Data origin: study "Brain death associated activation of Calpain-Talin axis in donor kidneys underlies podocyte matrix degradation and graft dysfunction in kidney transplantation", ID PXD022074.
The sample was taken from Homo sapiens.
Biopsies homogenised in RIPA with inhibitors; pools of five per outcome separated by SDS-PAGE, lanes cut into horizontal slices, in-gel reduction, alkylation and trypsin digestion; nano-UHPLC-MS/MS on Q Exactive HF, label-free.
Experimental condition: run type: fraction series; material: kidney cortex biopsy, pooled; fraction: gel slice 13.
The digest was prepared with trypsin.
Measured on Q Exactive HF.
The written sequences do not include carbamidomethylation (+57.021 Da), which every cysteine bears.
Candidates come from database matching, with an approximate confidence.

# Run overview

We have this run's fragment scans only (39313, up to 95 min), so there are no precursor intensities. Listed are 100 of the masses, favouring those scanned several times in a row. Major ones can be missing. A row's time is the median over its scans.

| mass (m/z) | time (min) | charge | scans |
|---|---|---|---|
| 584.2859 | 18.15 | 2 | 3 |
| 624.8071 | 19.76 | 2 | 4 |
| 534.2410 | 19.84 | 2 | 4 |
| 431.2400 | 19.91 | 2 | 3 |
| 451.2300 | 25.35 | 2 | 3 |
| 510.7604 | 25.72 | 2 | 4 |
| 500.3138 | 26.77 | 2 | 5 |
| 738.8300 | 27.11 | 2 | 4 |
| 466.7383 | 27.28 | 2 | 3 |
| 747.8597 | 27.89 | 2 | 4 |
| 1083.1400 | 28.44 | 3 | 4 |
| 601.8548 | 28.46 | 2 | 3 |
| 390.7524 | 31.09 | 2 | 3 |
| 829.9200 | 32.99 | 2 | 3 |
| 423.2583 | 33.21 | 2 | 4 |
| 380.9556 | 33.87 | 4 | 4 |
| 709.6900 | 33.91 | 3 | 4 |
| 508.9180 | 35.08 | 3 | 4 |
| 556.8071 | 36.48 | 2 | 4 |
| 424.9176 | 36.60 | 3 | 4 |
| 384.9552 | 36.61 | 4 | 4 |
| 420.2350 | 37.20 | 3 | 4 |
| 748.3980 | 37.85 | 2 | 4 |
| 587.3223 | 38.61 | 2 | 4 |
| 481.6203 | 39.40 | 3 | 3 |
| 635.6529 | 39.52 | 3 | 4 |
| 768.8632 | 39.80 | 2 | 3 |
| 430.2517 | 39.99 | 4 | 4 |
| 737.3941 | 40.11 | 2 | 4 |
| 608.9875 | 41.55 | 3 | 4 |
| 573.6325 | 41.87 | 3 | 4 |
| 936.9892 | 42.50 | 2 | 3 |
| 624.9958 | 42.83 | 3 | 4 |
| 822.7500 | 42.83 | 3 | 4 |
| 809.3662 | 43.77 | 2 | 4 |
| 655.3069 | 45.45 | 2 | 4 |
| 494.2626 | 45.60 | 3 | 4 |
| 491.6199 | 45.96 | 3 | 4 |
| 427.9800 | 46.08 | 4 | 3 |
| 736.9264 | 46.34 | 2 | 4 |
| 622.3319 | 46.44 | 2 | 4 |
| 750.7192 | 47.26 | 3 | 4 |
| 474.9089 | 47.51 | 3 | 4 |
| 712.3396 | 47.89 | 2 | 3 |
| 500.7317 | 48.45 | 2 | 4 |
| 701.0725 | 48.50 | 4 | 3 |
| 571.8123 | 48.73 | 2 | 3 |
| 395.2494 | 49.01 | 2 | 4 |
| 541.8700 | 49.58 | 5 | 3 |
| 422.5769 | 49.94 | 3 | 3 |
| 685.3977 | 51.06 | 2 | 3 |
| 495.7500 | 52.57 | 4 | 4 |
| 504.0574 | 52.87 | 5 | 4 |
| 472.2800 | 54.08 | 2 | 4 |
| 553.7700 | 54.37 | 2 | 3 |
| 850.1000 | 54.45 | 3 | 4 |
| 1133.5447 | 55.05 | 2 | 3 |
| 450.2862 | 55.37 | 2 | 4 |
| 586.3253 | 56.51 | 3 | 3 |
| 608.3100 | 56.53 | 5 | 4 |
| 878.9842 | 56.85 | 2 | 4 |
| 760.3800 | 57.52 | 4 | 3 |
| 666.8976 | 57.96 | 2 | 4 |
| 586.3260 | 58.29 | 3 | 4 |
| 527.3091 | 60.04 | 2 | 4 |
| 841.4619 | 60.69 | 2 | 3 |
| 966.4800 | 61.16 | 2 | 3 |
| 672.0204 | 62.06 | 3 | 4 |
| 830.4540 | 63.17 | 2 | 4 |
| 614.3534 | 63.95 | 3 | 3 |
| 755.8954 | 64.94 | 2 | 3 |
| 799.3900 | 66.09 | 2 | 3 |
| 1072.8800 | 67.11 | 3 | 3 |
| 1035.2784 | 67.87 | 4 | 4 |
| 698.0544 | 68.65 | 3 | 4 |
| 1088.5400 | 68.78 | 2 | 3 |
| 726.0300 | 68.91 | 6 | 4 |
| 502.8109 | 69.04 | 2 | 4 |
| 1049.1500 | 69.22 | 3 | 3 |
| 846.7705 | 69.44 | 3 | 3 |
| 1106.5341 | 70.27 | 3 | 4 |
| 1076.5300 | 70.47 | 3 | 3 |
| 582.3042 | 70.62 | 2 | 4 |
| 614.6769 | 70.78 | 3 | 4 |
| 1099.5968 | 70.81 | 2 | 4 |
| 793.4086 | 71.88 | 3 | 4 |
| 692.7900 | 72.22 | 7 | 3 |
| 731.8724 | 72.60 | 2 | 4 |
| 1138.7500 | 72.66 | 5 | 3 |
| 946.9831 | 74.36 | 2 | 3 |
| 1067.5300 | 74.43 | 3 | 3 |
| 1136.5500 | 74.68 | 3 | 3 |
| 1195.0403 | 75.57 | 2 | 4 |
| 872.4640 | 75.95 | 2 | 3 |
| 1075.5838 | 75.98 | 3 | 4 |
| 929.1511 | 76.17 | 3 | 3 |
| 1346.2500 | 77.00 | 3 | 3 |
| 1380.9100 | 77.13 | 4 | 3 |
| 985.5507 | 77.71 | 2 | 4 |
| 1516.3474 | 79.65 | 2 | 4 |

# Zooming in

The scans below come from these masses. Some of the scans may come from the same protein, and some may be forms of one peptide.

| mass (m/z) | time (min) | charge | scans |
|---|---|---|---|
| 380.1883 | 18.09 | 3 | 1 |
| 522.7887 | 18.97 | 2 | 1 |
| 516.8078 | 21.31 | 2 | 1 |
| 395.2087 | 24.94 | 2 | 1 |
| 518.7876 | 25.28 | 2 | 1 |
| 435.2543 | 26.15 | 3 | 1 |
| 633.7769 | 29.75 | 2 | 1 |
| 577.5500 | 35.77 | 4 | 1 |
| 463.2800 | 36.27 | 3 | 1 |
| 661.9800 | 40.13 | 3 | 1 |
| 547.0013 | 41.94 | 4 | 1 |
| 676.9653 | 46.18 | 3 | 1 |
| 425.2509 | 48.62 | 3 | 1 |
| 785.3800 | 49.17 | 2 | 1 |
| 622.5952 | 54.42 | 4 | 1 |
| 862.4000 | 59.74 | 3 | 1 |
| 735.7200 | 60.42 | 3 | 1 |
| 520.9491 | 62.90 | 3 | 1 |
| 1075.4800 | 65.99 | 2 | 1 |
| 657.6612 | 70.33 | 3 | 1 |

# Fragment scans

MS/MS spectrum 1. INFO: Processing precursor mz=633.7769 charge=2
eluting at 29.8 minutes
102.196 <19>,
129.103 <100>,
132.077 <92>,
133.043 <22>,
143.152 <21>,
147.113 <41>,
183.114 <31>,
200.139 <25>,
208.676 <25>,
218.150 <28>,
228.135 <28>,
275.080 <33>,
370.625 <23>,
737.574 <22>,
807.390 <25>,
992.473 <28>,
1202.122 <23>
Leading candidate: NCGQMSEIEAK (high, 90%)
Peak identities:
147.113  y1
218.150  y2
807.390  y7
992.473  y9
275.080  b2
129.103  y1-H2O
200.139  y2-H2O
133.043  immonium C(cam)

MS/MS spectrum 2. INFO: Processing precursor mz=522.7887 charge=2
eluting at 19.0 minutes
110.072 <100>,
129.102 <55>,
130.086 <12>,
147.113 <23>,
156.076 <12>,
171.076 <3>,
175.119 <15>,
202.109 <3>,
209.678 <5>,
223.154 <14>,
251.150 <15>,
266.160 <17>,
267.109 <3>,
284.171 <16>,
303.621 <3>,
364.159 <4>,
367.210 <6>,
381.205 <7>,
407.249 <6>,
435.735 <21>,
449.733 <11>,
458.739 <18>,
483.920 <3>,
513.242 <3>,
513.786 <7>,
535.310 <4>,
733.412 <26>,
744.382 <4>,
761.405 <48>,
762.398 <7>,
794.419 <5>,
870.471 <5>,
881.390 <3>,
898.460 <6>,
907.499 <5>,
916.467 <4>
Leading candidate: HLRQPEHK (very high, 99%)
Peak identities:
147.113  y1
284.171  y2
794.419  y6
907.499  y7
251.150  b2
407.249  b3
535.310  b4
761.405  b6
381.205  b6^2
898.460  b7
449.733  b7^2
129.102  y1-H2O
130.086  y1-NH3
266.160  y2-H2O
744.382  b6-NH3
223.154  a2
733.412  a6
870.471  a7
513.786  precursor-H2O^2
267.109  int EH
364.159  int PEH
110.072  immonium H

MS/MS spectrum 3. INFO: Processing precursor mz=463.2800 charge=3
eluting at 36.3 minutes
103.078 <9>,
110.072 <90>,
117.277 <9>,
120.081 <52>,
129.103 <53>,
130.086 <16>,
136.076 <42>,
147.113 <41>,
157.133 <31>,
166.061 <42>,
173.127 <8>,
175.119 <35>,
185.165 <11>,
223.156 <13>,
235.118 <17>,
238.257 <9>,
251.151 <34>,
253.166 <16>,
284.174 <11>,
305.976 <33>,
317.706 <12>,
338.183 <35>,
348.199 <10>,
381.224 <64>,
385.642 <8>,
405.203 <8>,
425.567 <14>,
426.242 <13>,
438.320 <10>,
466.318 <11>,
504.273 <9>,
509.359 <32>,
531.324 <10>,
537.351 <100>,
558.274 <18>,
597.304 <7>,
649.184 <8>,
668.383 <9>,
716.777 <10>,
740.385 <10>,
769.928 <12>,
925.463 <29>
Leading candidate: LRPVAPM(ox)LIPHK (very high, 99%)
Peak identities:
147.113  y1
284.174  y2
381.224  y3
426.242  y7^2
466.318  b4
537.351  b5
317.706  b6^2
129.103  y1-H2O
130.086  y1-NH3
253.166  b2-NH3
175.119  b3-H2O^2
438.320  a4
509.359  a5
235.118  int PH
110.072  immonium H

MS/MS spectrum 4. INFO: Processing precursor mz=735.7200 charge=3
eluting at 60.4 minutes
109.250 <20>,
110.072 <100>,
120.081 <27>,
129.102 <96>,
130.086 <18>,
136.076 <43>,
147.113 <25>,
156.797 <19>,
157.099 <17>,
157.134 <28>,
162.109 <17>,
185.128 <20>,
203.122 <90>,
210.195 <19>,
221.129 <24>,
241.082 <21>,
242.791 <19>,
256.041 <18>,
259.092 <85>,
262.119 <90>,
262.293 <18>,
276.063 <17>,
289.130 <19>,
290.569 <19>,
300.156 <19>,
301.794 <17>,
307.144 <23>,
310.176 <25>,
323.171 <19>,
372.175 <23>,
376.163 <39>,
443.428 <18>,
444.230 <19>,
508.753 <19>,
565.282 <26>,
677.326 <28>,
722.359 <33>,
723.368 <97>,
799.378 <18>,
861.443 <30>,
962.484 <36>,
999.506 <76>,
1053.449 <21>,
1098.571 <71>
Leading candidate: MVQEREKDILTAIAADLCK at M+1 (high, 90%)
Peak identities:
147.113  y1
307.144  y2
677.326  y6
861.443  y8
962.484  y9
508.753  b8^2
565.282  b9^2
129.102  y1-H2O
130.086  y1-NH3
289.130  y2-H2O
203.122  a2

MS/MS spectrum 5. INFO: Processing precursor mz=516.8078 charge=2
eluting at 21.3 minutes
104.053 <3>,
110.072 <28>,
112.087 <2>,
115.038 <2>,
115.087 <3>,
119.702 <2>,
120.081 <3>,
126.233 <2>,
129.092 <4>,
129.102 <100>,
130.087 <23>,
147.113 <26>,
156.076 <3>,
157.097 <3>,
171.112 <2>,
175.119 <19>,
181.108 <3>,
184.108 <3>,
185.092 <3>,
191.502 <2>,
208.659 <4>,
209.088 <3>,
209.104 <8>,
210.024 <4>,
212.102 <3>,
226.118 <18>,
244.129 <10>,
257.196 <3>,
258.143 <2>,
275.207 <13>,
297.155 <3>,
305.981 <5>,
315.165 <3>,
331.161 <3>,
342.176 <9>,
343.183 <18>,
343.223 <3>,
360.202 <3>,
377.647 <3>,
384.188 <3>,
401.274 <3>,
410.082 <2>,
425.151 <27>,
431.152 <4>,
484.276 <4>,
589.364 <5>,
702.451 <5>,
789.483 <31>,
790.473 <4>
Leading candidate: DKSINSLKK (very high, 99%)
Peak identities:
147.113  y1
275.207  y2
589.364  y5
702.451  y6
789.483  y7
244.129  b2
331.161  b3
129.102  y1-H2O
130.087  y1-NH3
257.196  y2-H2O
226.118  b2-H2O
297.155  int SIN-H2O
315.165  int SIN

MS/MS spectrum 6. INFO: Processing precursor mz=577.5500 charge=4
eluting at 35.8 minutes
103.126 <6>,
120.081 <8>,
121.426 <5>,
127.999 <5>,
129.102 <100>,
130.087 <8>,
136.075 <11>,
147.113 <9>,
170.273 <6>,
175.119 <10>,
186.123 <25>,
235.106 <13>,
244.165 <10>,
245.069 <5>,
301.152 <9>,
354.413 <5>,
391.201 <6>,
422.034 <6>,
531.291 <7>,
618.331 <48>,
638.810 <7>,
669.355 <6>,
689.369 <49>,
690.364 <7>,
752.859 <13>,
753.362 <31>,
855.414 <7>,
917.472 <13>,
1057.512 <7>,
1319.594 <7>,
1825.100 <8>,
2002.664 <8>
Leading candidate: GKDFSGRPQMATLDIASNNRK at M+1 (high, 90%)
Peak identities:
147.113  y1
531.291  y4
618.331  y5
689.369  y6
917.472  y8
669.355  y18^3
186.123  b2
301.152  b3
638.810  b12^2
752.859  b14^2
129.102  y1-H2O
130.087  y1-NH3
235.106  int FS
120.081  immonium F
753.362  b14^2 13C

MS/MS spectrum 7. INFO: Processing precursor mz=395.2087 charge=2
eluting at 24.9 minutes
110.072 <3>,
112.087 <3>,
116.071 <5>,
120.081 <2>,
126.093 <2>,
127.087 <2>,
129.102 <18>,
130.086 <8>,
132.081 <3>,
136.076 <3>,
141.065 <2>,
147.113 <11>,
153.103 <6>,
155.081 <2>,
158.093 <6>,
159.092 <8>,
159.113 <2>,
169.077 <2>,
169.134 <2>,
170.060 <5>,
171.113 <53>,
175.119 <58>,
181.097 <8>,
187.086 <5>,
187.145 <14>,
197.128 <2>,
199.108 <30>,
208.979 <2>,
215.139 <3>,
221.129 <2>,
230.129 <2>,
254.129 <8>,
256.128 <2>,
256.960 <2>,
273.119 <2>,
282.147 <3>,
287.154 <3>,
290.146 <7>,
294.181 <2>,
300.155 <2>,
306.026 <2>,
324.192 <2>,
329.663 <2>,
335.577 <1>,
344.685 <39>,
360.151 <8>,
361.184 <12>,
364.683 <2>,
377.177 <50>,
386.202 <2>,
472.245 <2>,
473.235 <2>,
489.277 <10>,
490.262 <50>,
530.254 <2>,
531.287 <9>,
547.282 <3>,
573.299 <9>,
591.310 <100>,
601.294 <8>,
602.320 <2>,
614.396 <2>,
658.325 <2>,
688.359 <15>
Leading candidate: TPTISDR (very high, 99%)
Peak identities:
175.119  y1
290.146  y2
377.177  y3
490.262  y4
591.310  y5
688.359  y6
344.685  y6^2
199.108  b2
300.155  b3
158.093  y1-NH3
273.119  y2-NH3
360.151  y3-NH3
473.235  y4-NH3
573.299  y5-H2O
287.154  y5-H2O^2
181.097  b2-H2O
282.147  b3-H2O
171.113  a2
386.202  precursor-H2O^2
187.145  int TI-CO
197.128  int TI-H2O
215.139  int TI
112.087  immonium R-NH3

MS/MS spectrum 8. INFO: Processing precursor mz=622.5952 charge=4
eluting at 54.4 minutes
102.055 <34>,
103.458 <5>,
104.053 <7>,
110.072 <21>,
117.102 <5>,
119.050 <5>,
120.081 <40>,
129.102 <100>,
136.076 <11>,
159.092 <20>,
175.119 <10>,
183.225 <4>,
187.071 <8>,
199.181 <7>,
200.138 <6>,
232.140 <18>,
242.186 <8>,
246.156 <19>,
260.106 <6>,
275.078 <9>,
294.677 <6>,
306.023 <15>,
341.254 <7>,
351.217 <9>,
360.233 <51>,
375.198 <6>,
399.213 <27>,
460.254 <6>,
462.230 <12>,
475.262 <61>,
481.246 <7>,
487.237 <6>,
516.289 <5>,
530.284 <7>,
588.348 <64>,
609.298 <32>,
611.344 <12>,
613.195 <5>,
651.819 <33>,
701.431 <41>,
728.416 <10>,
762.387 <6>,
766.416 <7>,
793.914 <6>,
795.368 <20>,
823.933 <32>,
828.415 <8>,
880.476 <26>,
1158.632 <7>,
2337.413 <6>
Leading candidate: AMEPIVISAKTMLESAGGLIQTAR (high, 90%)
Peak identities:
175.119  y1
246.156  y2
475.262  y4
588.348  y5
294.677  y5^2
701.431  y6
351.217  y6^2
828.415  b16-NH3^2
102.055  immonium E
104.053  immonium M

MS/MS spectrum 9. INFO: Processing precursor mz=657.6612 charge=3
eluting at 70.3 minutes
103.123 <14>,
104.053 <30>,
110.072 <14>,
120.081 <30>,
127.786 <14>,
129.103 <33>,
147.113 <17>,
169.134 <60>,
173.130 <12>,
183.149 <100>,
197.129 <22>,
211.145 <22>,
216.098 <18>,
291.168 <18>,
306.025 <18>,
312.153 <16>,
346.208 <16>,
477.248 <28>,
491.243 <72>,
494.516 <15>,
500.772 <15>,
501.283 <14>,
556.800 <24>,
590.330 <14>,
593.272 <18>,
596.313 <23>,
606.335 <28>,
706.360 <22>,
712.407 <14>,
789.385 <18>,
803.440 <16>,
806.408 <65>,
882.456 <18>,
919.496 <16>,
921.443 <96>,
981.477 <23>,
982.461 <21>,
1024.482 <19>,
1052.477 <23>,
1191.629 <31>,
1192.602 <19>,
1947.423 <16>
Leading candidate: FRSDSITNMLDTLMQAK (very high, 99%)
Peak identities:
147.113  y1
346.208  y3
477.248  y4
590.330  y5
806.408  y7
919.496  y8
593.272  b5
706.360  b6
921.443  b8
1052.477  b9
129.103  y1-H2O
789.385  b7-H2O
1024.482  a9
104.053  immonium M
120.081  immonium F

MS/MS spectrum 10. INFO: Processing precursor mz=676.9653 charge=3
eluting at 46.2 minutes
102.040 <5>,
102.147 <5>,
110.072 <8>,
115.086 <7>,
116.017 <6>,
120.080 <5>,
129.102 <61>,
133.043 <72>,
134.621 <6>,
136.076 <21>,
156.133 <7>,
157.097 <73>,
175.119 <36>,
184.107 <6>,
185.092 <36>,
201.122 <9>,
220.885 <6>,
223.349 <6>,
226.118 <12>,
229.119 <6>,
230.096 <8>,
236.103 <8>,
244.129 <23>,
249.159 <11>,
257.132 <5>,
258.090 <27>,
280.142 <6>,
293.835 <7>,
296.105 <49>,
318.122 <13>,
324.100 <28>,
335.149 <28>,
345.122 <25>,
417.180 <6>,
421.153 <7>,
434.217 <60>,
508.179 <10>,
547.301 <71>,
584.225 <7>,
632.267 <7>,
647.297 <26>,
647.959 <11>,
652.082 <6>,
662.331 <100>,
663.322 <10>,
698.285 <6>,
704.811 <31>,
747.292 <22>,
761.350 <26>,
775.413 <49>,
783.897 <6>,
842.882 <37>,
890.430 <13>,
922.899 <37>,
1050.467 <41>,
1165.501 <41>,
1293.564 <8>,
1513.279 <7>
Leading candidate: SPCYIDKDCDLDIVCR (very high, 99%)
Peak identities:
175.119  y1
335.149  y2
434.217  y3
547.301  y4
662.331  y5
775.413  y6
890.430  y7
1050.467  y8
1165.501  y9
647.297  y10^2
704.811  y11^2
761.350  y12^2
842.882  y13^2
922.899  y14^2
185.092  b2
345.122  b3
508.179  b4
318.122  y2-NH3
157.097  a2
201.122  int ID-CO
229.119  int ID
230.096  int PC-CO
244.129  int DK
258.090  int PC
296.105  int CY-CO
324.100  int CY
421.153  int PCY
133.043  immonium C(cam)
136.076  immonium Y

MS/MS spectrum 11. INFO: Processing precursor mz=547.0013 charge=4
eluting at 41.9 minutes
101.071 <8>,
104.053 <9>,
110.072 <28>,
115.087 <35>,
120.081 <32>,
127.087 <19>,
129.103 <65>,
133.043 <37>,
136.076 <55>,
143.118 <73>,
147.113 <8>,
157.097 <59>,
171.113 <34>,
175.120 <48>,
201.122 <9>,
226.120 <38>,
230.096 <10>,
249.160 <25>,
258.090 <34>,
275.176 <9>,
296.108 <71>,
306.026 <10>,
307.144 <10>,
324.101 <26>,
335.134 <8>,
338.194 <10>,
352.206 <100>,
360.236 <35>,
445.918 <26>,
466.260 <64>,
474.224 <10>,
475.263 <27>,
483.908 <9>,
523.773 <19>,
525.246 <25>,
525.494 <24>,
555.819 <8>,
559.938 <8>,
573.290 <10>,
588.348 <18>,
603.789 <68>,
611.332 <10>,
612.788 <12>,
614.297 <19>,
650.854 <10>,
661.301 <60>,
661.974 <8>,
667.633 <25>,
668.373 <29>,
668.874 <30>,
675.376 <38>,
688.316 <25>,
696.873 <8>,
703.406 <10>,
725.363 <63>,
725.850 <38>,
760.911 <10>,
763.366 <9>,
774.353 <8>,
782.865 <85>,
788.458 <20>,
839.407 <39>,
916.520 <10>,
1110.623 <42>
Relative to scan 10, this peptide measures about 156.10 Da heavier. Shared peaks include that scan's y1. Shifted by that mass, divided by the ion's charge: that scan's y4 to 703.406 (y5 here), y10^2 to 725.363 (y11^2 here), y11^2 to 782.865 (y12^2 here), y12^2 to 839.407 (y13^2 here).
Leading candidate: SPCYIDKDCDLDIVCRR (very high, 99%)
Peak identities:
175.120  y1
703.406  y5
352.206  y5^2
466.260  y7^2
523.773  y8^2
603.789  y9^2
661.301  y10^2
725.363  y11^2
483.908  y11^3
782.865  y12^2
839.407  y13^2
559.938  y13^3
614.297  y14^3
667.633  y15^3
525.246  y16^4
474.224  y3-NH3
573.290  y4-NH3
774.353  y12-NH3^2
157.097  a2
230.096  int PC-CO
258.090  int PC
296.108  int CY-CO
324.101  int CY
133.043  immonium C(cam)
136.076  immonium Y
525.494  y16^4 13C

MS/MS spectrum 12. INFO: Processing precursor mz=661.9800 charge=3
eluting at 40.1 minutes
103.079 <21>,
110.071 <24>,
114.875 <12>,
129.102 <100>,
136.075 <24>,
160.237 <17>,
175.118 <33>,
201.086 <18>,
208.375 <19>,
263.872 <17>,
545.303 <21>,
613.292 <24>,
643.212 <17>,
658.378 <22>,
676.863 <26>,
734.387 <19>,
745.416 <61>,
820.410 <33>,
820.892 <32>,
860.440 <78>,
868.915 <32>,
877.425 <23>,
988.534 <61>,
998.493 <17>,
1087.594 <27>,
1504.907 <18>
Leading candidate: (ac)-STNGDDHQVKDSLEQLR (high, 90%)
Peak identities:
175.118  y1
545.303  y4
658.378  y5
745.416  y6
860.440  y7
988.534  y8
1087.594  y9
676.863  y11^2
734.387  y12^2
820.410  y14^2
877.425  y15^2
868.915  y15-NH3^2
110.071  immonium H

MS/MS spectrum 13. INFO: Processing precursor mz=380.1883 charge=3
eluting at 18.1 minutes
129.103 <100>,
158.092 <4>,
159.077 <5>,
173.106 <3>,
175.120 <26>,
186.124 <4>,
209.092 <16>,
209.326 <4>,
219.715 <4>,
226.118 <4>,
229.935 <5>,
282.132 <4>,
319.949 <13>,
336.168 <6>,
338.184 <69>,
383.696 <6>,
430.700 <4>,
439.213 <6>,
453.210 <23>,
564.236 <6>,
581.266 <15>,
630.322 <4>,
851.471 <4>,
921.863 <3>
Leading candidate: DKEGKQDYR (very high, 98%)
Peak identities:
175.120  y1
338.184  y2
453.210  y3
581.266  y4
383.696  y6^2
158.092  y1-NH3
564.236  y4-NH3
282.132  y4-H2O^2
439.213  y7-H2O^2
226.118  b2-H2O
186.124  int GK

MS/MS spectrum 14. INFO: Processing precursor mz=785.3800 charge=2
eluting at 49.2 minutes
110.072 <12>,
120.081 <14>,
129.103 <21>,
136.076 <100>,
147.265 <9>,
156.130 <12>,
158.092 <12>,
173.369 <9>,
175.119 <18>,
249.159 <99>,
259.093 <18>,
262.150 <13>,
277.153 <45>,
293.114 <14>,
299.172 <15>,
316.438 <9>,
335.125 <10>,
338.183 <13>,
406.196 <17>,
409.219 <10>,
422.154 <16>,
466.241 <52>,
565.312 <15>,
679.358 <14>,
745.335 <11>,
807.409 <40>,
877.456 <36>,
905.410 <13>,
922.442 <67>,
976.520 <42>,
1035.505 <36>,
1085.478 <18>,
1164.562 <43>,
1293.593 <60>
Leading candidate: LYEEIDQNVGFSR (very high, 99%)
Peak identities:
175.119  y1
262.150  y2
409.219  y3
466.241  y4
565.312  y5
679.358  y6
807.409  y7
922.442  y8
1035.505  y9
1164.562  y10
1293.593  y11
277.153  b2
406.196  b3
158.092  y1-NH3
905.410  y8-NH3
745.335  b6-H2O
249.159  a2
259.093  int EE
293.114  int YE
422.154  int YEE
120.081  immonium F
136.076  immonium Y

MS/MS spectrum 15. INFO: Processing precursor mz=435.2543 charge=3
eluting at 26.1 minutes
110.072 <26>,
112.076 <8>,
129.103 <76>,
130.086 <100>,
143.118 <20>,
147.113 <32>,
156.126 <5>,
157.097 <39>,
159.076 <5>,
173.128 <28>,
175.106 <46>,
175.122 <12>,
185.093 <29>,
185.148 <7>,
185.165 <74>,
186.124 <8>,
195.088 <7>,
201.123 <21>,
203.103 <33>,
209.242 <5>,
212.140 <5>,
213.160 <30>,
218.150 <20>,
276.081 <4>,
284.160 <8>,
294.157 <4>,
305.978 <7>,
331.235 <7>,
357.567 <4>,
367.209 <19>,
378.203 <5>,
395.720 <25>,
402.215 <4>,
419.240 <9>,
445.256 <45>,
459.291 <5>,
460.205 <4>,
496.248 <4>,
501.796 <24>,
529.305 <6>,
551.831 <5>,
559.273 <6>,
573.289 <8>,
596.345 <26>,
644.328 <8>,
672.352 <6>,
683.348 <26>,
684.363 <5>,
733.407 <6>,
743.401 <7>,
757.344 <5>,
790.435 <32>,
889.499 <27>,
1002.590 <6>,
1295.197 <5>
Leading candidate: TTVIVGHHQLAK (very high, 99%)
Peak identities:
147.113  y1
218.150  y2
331.235  y3
459.291  y4
596.345  y5
733.407  y6
367.209  y6^2
790.435  y7
395.720  y7^2
889.499  y8
445.256  y8^2
1002.590  y9
501.796  y9^2
203.103  b2
129.103  y1-H2O
130.086  y1-NH3
201.123  y2-NH3
185.093  b2-H2O
284.160  b3-H2O
175.106  a2
157.097  int VG
185.165  int VI-CO
195.088  int GH
213.160  int VI
294.157  int VGH
460.205  int GHHQ
110.072  immonium H

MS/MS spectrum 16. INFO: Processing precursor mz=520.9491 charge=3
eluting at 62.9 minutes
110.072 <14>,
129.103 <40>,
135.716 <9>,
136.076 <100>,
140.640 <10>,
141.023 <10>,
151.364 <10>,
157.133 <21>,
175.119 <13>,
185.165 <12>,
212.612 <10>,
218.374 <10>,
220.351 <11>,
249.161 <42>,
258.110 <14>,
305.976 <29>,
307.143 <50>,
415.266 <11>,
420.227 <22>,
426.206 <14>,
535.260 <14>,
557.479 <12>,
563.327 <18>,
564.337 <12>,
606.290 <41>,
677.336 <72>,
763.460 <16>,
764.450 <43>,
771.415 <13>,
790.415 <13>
Leading candidate: EKDILTAIAADLCK (high, 90%)
Peak identities:
307.143  y2
420.227  y3
535.260  y4
606.290  y5
677.336  y6
790.415  y7
771.415  b7
129.103  y1-H2O
258.110  int AAD

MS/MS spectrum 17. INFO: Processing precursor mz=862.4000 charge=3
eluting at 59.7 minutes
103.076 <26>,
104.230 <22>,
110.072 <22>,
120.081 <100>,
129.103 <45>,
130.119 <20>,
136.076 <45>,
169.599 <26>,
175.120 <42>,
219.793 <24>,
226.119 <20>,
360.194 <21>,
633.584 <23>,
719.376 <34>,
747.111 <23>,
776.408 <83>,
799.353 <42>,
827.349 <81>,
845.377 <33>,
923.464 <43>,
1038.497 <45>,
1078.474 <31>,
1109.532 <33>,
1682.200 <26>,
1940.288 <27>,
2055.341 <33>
Leading candidate: FMRDNYPPGFSYADFGPQFTAR at M+1 (high, 90%)
Peak identities:
175.120  y1
719.376  y6
360.194  y6^2
776.408  y7
923.464  y8
1038.497  y9
1109.532  y10
827.349  b6
1078.474  b9
799.353  a6
226.119  int PQ
120.081  immonium F
136.076  immonium Y

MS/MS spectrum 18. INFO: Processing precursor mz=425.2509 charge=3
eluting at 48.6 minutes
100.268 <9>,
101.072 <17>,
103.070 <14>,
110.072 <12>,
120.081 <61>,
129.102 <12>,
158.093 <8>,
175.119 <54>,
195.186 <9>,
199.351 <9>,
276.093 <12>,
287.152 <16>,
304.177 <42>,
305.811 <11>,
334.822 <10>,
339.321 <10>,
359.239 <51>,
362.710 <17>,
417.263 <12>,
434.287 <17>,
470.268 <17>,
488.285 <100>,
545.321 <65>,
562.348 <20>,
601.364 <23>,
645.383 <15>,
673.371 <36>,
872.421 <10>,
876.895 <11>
Leading candidate: FRLQQLEALR (very high, 99%)
Peak identities:
175.119  y1
359.239  y3
488.285  y4
601.364  y5
304.177  b2
417.263  b3
545.321  b4
673.371  b5
158.093  y1-NH3
470.268  y4-H2O
287.152  b2-NH3
645.383  a5
101.072  immonium Q
120.081  immonium F

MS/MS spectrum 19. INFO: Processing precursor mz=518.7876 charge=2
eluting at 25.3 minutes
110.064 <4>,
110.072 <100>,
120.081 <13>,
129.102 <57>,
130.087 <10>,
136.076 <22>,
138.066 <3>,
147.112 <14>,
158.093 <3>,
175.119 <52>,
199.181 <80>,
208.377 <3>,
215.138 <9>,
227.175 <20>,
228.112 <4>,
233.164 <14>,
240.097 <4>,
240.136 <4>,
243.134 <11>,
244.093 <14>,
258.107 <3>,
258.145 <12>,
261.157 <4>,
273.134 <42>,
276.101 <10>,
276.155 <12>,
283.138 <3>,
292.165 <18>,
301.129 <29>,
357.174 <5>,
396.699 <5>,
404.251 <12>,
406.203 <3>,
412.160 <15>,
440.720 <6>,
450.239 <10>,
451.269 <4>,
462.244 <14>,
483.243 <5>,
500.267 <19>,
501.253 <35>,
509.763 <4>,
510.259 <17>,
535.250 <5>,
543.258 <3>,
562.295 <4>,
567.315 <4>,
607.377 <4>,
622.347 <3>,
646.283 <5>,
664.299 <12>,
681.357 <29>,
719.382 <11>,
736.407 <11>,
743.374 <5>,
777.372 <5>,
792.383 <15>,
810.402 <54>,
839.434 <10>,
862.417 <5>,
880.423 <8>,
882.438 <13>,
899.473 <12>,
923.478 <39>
Leading candidate: ILENYKEK (very high, 99%)
Peak identities:
147.112  y1
276.155  y2
404.251  y3
567.315  y4
681.357  y5
810.402  y6
923.478  y7
462.244  y7^2
227.175  b2
129.102  y1-H2O
130.087  y1-NH3
258.145  y2-H2O
792.383  y6-H2O
396.699  y6-H2O^2
199.181  a2
535.250  int ENYK
136.076  immonium Y

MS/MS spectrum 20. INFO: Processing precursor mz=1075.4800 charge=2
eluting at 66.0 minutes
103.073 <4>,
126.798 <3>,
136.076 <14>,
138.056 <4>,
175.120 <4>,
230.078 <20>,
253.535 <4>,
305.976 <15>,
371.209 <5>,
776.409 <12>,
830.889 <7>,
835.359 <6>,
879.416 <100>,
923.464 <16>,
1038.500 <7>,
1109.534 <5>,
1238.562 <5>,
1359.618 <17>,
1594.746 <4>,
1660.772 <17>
Leading candidate: DNYPPGFSYADFGPQFTAR (very high, 99%)
Peak identities:
175.120  y1
776.409  y7
923.464  y8
1038.500  y9
1109.534  y10
1359.618  y12
1660.772  y15
830.889  y15^2
879.416  y16^2
230.078  b2
136.076  immonium Y

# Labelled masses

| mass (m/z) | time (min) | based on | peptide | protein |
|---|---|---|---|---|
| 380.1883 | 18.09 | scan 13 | DKEGKQDYR | GATB |
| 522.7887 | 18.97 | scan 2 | HLRQPEHK | GSDMD |
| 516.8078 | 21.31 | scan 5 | DKSINSLKK | IFIT1 |
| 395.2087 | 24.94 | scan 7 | TPTISDR | CYP17A1 |
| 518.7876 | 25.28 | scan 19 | ILENYKEK | CYP17A1 |
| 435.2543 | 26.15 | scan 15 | TTVIVGHHQLAK | CYP17A1 |
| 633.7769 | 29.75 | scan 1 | NCGQMSEIEAK | TLN1 |
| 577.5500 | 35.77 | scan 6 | GKDFSGRPQMATLDIASNNRK at M+1 | CYP17A1 |
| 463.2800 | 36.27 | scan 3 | LRPVAPM(ox)LIPHK | CYP17A1 |
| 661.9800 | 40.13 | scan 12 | (ac)-STNGDDHQVKDSLEQLR | IFIT1 |
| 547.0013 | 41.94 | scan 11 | SPCYIDKDCDLDIVCRR | ALDH3A2 |
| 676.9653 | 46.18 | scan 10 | SPCYIDKDCDLDIVCR | ALDH3A2 |
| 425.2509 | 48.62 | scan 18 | FRLQQLEALR | ALDH3A2 |
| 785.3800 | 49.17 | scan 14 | LYEEIDQNVGFSR | CYP17A1 |
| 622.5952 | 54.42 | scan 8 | AMEPIVISAKTMLESAGGLIQTAR | TLN1 |
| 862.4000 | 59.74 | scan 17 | FMRDNYPPGFSYADFGPQFTAR at M+1 | FUCA1 |
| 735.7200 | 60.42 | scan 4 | MVQEREKDILTAIAADLCK at M+1 | ALDH3A2 |
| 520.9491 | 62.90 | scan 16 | EKDILTAIAADLCK | ALDH3A2 |
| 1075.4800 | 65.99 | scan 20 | DNYPPGFSYADFGPQFTAR | FUCA1 |
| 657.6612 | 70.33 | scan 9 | FRSDSITNMLDTLMQAK | CYP17A1 |

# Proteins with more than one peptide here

- Scans 1 and 8: 2 peptides of Talin-1 (TLN1, Q9Y490). These scans cover residues 285-295 and 1595-1618 of its 2541 residues.
- Scans 3, 6, 7, 9, 14, 15 and 19: 7 peptides of Steroid 17-alpha-hydroxylase/17,20 lyase (CYP17A1, P05093). These scans cover residues 72-83, 90-110, 246-270, 328-347 and 363-374 of its 508 residues.
- Scans 4, 10, 11, 16 and 18: 5 peptides of Aldehyde dehydrogenase family 3 member A2 (ALDH3A2, P51648). These scans cover residues 22-31, 33-51 and 212-228 of its 485 residues.
- Scans 5 and 12: 2 peptides of Antiviral innate immune response effector IFIT1 (IFIT1, P09914). These scans cover residues 2-18 and 416-424 of its 478 residues.
- Scans 17 and 20: 2 peptides of Tissue alpha-L-fucosidase (FUCA1, P04066). These scans cover residues 92-113 of its 466 residues.